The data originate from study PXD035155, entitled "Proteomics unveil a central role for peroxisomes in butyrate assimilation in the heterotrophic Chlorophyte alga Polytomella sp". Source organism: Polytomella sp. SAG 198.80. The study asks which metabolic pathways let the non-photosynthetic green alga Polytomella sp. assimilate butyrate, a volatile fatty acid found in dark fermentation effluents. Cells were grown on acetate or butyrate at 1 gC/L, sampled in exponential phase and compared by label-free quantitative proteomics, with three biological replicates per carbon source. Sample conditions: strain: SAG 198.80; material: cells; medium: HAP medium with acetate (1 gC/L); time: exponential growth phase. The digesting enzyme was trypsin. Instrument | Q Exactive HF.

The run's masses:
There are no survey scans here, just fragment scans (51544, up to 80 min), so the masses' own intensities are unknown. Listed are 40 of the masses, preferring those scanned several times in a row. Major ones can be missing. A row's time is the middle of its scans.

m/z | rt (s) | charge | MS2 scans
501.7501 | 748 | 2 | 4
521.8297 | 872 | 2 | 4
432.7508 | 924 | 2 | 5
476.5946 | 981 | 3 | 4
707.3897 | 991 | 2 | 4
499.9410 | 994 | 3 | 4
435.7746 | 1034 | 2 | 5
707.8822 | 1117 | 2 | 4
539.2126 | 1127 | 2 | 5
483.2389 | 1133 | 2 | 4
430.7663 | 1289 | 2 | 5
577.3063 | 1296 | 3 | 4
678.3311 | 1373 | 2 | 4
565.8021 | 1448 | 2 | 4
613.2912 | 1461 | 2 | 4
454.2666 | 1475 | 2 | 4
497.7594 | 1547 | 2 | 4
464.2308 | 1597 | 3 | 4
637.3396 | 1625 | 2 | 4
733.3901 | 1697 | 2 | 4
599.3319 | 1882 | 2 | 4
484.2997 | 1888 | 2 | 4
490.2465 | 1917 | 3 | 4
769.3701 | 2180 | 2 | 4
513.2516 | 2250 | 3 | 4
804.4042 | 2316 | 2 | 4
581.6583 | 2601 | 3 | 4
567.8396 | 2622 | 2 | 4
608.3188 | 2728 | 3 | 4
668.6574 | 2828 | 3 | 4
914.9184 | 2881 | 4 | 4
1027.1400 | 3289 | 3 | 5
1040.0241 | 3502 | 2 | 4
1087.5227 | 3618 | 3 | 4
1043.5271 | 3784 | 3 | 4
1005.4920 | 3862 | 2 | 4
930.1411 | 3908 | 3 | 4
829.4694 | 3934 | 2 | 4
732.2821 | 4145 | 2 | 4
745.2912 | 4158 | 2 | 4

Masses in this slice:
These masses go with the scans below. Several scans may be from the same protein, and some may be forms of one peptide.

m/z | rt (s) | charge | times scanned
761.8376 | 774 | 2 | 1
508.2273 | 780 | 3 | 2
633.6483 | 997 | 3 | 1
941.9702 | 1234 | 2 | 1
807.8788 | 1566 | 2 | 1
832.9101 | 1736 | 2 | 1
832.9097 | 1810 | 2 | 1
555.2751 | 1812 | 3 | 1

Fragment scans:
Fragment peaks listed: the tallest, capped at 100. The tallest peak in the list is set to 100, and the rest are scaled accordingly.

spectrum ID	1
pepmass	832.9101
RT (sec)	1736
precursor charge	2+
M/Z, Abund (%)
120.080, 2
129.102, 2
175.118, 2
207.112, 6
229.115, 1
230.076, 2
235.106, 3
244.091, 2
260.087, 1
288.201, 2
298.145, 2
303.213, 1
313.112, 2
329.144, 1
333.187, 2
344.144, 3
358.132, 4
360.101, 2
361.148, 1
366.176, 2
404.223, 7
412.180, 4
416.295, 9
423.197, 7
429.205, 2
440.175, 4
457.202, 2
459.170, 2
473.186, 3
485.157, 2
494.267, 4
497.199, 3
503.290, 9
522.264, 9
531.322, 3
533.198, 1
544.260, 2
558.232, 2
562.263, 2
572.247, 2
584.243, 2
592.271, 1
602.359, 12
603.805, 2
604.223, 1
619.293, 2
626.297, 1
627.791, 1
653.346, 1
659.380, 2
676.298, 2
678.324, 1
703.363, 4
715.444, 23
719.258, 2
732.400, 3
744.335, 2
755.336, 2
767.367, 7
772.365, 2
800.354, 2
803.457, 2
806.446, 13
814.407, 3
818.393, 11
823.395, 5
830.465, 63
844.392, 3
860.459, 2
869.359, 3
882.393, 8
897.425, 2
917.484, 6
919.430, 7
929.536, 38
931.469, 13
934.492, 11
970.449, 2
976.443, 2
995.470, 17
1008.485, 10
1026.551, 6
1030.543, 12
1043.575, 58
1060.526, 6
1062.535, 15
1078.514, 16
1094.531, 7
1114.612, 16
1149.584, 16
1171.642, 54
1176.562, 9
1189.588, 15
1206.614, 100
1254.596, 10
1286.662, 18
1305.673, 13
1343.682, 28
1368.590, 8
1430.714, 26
Interpreted peaks: 175.12 [y1], 333.19 [y3], 404.22 [y4], 503.29 [y5], 602.36 [y6], 715.44 [y7], 830.47 [y8], 929.54 [y9], 1043.58 [y10], 1114.61 [y11], 1171.64 [y12], 1286.66 [y13], 1343.68 [y14], 1430.71 [y15], 235.11 [b2], 1026.55 [y10-NH3], 361.15 [b4-H2O], 533.20 [b6-H2O], 719.26 [b8-NH3], 207.11 [a2], 229.12 [int DI], 230.08 [int GN[Deamidated]G], 244.09 [int N[Deamidated]GA], 260.09 [int SGN[Deamidated]], 329.14 [int NVD], 358.13 [int N[Deamidated]GAN], 120.08 [imm(F)]
Top hit: SFSGN[Deamidated]GANVDIVVASAR - firm

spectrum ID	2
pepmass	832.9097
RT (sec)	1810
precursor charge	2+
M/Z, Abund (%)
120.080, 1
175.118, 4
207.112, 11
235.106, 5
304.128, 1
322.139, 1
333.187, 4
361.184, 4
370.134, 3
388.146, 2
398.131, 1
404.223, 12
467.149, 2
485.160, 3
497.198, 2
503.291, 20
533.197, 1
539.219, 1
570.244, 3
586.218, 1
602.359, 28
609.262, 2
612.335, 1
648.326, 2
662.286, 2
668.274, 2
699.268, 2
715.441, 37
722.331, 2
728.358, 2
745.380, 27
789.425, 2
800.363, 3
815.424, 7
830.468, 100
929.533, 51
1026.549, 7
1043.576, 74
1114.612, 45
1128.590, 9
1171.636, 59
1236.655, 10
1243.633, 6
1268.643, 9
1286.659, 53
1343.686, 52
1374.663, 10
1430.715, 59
The same precursor as scan 1. Shared peaks include scan 1's y8, y9, y10, y11, y12, y13, y14 and y15.
Interpreted peaks: 175.12 [y1], 333.19 [y3], 404.22 [y4], 503.29 [y5], 602.36 [y6], 715.44 [y7], 830.47 [y8], 929.53 [y9], 1043.58 [y10], 1114.61 [y11], 1171.64 [y12], 1286.66 [y13], 1343.69 [y14], 1430.72 [y15], 235.11 [b2], 322.14 [b3], 1026.55 [y10-NH3], 1268.64 [y13-H2O], 304.13 [b3-H2O], 533.20 [b6-H2O], 207.11 [a2], 120.08 [imm(F)]
Top hit: SFSGN[Deamidated]GANVDIVVASAR - firm

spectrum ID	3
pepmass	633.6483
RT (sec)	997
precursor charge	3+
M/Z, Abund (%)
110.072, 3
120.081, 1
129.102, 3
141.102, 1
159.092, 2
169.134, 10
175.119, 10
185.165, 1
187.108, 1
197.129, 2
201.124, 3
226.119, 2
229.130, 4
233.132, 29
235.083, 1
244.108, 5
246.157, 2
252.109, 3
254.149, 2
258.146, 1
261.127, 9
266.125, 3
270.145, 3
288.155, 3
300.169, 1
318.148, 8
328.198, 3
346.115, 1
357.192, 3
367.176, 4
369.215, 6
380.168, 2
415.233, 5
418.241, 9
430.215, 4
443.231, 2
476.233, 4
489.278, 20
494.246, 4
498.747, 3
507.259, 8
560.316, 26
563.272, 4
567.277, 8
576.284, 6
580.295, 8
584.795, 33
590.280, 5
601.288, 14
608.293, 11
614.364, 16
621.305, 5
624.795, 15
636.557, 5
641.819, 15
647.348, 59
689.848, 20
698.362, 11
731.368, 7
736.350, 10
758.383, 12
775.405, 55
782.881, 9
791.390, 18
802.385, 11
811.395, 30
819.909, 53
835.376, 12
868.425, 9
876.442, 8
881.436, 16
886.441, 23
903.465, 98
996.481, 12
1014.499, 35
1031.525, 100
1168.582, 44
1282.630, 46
Interpreted peaks: 175.12 [y1], 246.16 [y2], 418.24 [y4], 489.28 [y5], 560.32 [y6], 647.35 [y7], 775.41 [y8], 903.47 [y9], 1031.53 [y10], 1168.58 [y11], 584.80 [y11++], 1282.63 [y12], 641.82 [y12++], 698.36 [y13++], 791.39 [y14++], 819.91 [y15++], 876.44 [y16++], 261.13 [b2], 318.15 [b3], 868.43 [b7], 996.48 [b8], 498.75 [b8++], 229.13 [y2-NH3], 300.17 [y3-NH3], 758.38 [y8-NH3], 886.44 [y9-NH3], 443.23 [y9-H2O++], 1014.50 [y10-NH3], 507.26 [y10-H2O++], 576.28 [y11-NH3++], 689.85 [y13-NH3++], 811.40 [y15-NH3++], 197.13 [b2-CH4SO], 254.15 [b3-CH4SO], 782.88 [b14-H2O++], 233.13 [a2], 244.11 [int GW], 252.11 [int NH], 266.13 [int HQ], 357.19 [int IGW], 380.17 [int NHQ], 110.07 [imm(H)], 159.09 [imm(W)]
Top hit: M[Oxidation]IGWLNHQQQSAATAAR - firm

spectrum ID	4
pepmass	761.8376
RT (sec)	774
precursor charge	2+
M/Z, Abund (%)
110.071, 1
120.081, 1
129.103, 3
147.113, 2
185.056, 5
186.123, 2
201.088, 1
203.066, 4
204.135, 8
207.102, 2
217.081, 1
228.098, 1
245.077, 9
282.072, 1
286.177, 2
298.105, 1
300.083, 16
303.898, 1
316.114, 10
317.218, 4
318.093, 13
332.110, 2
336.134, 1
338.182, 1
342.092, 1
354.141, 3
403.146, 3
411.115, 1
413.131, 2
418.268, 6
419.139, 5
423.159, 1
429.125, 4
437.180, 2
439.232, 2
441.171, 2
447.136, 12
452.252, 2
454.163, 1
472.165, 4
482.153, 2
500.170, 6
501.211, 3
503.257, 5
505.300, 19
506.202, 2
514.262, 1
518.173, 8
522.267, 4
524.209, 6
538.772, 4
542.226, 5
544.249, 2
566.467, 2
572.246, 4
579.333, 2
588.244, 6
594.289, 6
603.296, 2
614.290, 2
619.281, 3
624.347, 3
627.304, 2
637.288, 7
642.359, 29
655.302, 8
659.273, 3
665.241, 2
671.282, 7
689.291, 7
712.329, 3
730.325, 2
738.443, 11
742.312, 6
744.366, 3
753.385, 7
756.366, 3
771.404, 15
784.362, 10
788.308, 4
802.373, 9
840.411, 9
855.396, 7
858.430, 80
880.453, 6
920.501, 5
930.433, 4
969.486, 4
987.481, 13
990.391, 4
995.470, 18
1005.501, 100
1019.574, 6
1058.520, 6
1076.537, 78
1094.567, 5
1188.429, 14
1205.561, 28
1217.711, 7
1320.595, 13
Interpreted peaks: 147.11 [y1], 204.14 [y2], 317.22 [y3], 418.27 [y4], 505.30 [y5], 642.36 [y6], 771.40 [y7], 858.43 [y8], 1005.50 [y9], 503.26 [y9++], 1076.54 [y10], 538.77 [y10++], 603.30 [y11++], 1320.60 [y12], 203.07 [b2], 318.09 [b3], 447.14 [b4], 518.17 [b5], 665.24 [b6], 129.10 [y1-H2O], 186.12 [y2-H2O], 624.35 [y6-H2O], 753.39 [y7-H2O], 840.41 [y8-H2O], 987.48 [y9-H2O], 1058.52 [y10-H2O], 594.29 [y11-H2O++], 185.06 [b2-H2O], 300.08 [b3-H2O], 429.13 [b4-H2O], 419.14 [a4], 201.09 [int EA], 217.08 [int SE], 245.08 [int DE], 298.11 [int DEA-H2O], 316.11 [int DEA], 332.11 [int SDE], 354.14 [int SEH], 403.15 [int SDEA], 439.23 [int HSTL], 441.17 [int SEHS], 501.21 [int FSEH], 110.07 [imm(H)], 120.08 [imm(F)]
Top hit: DSDEAFSEHSTLGK - firm

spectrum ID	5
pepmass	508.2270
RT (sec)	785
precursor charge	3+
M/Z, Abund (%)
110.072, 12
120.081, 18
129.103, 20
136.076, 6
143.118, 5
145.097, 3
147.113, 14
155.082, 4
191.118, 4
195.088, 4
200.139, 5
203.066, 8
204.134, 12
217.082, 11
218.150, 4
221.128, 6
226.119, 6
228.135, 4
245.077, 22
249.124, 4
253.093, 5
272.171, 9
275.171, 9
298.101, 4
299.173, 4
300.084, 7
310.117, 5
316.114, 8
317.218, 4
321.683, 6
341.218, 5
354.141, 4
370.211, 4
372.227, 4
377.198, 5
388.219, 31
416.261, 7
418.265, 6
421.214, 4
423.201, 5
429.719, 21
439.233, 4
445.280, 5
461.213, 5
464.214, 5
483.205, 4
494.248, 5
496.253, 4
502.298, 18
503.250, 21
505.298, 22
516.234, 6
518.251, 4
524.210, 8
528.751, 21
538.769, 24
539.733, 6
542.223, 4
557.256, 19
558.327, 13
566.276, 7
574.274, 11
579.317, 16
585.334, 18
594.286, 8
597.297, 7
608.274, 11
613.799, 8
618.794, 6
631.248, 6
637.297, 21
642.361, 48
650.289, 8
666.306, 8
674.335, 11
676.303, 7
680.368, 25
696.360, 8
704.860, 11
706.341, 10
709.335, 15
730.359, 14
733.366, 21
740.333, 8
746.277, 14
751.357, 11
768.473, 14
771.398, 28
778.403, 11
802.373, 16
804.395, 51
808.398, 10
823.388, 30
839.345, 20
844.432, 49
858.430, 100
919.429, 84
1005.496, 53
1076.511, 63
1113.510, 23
Same neutral mass as scan 4, in a different charge state and at about the same time. Recurring here: scan 4's y4, y5, y6, y7, y8, y9, y9++ and y10++.
Interpreted peaks: 147.11 [y1], 204.13 [y2], 317.22 [y3], 418.27 [y4], 505.30 [y5], 642.36 [y6], 321.68 [y6++], 771.40 [y7], 858.43 [y8], 429.72 [y8++], 1005.50 [y9], 503.25 [y9++], 538.77 [y10++], 203.07 [b2], 129.10 [y1-H2O], 377.20 [y7-H2O++], 494.25 [y9-H2O++], 594.29 [y11-H2O++], 300.08 [b3-H2O], 298.10 [int DEA-H2O], 316.11 [int DEA], 354.14 [int SEH], 439.23 [int HSTL], 110.07 [imm(H)], 120.08 [imm(F)]
Top hit: DSDEAFSEHSTLGK - firm

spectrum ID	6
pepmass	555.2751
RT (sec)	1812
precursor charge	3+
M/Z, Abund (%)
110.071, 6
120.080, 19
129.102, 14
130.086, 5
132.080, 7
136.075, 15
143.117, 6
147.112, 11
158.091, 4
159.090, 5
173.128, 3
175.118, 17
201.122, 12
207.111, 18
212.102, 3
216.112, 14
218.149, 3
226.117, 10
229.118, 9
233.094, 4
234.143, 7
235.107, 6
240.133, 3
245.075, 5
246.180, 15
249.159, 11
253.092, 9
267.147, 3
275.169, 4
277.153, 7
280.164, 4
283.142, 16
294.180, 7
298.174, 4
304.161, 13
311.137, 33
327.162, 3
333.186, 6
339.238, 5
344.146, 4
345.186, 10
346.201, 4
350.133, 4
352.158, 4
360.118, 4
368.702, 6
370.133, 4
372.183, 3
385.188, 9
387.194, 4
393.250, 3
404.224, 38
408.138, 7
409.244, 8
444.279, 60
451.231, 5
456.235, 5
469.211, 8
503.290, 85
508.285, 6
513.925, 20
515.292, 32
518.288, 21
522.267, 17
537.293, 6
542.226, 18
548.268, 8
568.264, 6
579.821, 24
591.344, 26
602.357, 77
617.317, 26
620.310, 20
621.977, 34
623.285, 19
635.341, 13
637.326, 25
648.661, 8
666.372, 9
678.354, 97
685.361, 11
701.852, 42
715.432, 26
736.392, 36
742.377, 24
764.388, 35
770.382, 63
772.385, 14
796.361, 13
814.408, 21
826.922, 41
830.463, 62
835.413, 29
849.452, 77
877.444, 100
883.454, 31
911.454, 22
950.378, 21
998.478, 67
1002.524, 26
Against scan 2, the neutral mass is about 1.00 Da lighter. Shared peaks include scan 2's b2, y1, y3, y4, y5, y6, y7 and y8.
Interpreted peaks: 175.12 [y1], 333.19 [y3], 404.22 [y4], 503.29 [y5], 602.36 [y6], 715.43 [y7], 830.46 [y8], 235.11 [b2], 158.09 [y1-NH3], 387.19 [y4-NH3], 207.11 [a2], 120.08 [imm(F)]
Top hit: SFSGNGANVDIVVASAR - good

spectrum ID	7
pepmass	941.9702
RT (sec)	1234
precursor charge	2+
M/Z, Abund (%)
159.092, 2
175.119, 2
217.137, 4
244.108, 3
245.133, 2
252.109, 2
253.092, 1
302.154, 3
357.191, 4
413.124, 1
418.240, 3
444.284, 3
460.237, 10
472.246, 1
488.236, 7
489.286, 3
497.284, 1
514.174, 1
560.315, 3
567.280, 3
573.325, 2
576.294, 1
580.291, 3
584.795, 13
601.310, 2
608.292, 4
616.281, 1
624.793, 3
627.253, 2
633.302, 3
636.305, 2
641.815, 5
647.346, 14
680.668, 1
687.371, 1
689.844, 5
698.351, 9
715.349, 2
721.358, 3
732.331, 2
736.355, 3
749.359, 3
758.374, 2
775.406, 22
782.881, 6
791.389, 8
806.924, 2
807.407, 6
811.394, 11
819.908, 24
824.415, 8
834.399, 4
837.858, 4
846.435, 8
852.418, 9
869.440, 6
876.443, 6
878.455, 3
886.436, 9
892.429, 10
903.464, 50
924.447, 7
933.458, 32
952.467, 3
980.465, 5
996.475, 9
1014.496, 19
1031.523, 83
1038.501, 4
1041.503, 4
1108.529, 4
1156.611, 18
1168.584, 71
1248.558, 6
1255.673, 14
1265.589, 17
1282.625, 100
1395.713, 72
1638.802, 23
Against scan 3, this peptide measures about 16.00 Da lighter. The peaks in common include that scan's y11, y11++, y12, y12++, y13++, y14++, y15++ and y16++. Shifted by that mass: that scan's b2 to 245.13, b3 to 302.15, b7 to 852.42, b8 to 980.47.
Interpreted peaks: 175.12 [y1], 418.24 [y4], 489.29 [y5], 560.32 [y6], 647.35 [y7], 775.41 [y8], 903.46 [y9], 1031.52 [y10], 1168.58 [y11], 584.80 [y11++], 1282.63 [y12], 641.82 [y12++], 1395.71 [y13], 698.35 [y13++], 791.39 [y14++], 1638.80 [y15], 819.91 [y15++], 876.44 [y16++], 245.13 [b2], 302.15 [b3], 488.24 [b4], 601.31 [b5], 715.35 [b6], 852.42 [b7], 980.47 [b8], 1108.53 [b9], 472.25 [y5-NH3], 758.37 [y8-NH3], 886.44 [y9-NH3], 1014.50 [y10-NH3], 1265.59 [y12-NH3], 633.30 [y12-NH3++], 689.84 [y13-NH3++], 782.88 [y14-NH3++], 811.39 [y15-NH3++], 834.40 [b7-H2O], 217.14 [a2], 460.24 [a4], 573.33 [a5], 933.46 [precursor-NH3++], 244.11 [int GW], 252.11 [int NH], 357.19 [int IGW], 159.09 [imm(W)]
Top hit: MIGWLNHQQQSAATAAR - firm
Likely interfering peptide: DHC[Carbamidomethyl]TLVGGGANQEAILAR, charge 2, m/z 941.47; its peaks: 253.09 [b2], 413.12 [b3], 514.17 [b4], 627.25 [b5], 1156.61 [y12], 1255.67 [y13]

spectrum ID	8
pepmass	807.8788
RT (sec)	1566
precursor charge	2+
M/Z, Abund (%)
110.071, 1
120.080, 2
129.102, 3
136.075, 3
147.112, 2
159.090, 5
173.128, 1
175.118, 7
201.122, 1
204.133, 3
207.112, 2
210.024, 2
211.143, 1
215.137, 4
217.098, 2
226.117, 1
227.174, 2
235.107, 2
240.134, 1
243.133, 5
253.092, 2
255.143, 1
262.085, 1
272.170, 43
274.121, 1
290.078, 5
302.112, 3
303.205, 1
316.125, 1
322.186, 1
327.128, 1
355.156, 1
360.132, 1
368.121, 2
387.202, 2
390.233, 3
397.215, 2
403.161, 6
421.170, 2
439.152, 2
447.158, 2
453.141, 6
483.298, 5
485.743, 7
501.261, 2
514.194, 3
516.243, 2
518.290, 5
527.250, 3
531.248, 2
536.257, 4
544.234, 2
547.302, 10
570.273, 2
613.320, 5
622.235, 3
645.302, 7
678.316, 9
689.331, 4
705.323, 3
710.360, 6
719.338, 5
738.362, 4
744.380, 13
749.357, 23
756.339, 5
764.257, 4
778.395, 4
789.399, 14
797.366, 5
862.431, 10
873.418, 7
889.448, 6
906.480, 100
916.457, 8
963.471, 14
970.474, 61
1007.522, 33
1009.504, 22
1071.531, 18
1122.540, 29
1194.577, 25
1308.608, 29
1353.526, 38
Interpreted peaks: 147.11 [y1], 204.13 [y2], 390.23 [y4], 518.29 [y5], 678.32 [y6], 749.36 [y7], 1009.50 [y9], 1194.58 [y11], 235.11 [b2], 421.17 [b4], 129.10 [y1-H2O], 501.26 [y5-NH3], 217.10 [b2-H2O], 403.16 [b4-H2O], 207.11 [a2], 120.08 [imm(F)]
Top hit: FSADGQFLAC[Carbamidomethyl]QSVGK - firm

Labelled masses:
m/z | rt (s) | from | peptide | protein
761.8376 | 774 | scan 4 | DSDEAFSEHSTLGK | 2-isopropylmalate synthase (A0A7S0VD69)
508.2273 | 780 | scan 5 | DSDEAFSEHSTLGK | 2-isopropylmalate synthase (A0A7S0VD69)
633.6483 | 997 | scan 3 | M[Oxidation]IGWLNHQQQSAATAAR | 2-isopropylmalate synthase (A0A7S0VD69)
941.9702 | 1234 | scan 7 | MIGWLNHQQQSAATAAR | 2-isopropylmalate synthase (A0A7S0VD69)
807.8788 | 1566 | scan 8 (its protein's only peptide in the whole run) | FSADGQFLAC[Carbamidomethyl]QSVGK | Uncharacterized protein (A0A7S0V0S3) (rests on one peptide)
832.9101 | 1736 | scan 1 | SFSGN[Deamidated]GANVDIVVASAR | 2-isopropylmalate synthase (A0A7S0VD69)
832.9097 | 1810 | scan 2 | SFSGN[Deamidated]GANVDIVVASAR | 2-isopropylmalate synthase (A0A7S0VD69)
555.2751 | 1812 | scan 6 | SFSGNGANVDIVVASAR | 2-isopropylmalate synthase (A0A7S0VD69)

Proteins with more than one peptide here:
- Scans 1, 2, 3, 4, 5, 6 and 7: 3 peptides of 2-isopropylmalate synthase (PPAR00522_LOCUS18002, A0A7S0VD69, Polytomella parva). These scans cover residues 542-555, 559-575 and 584-600 of its 606 residues.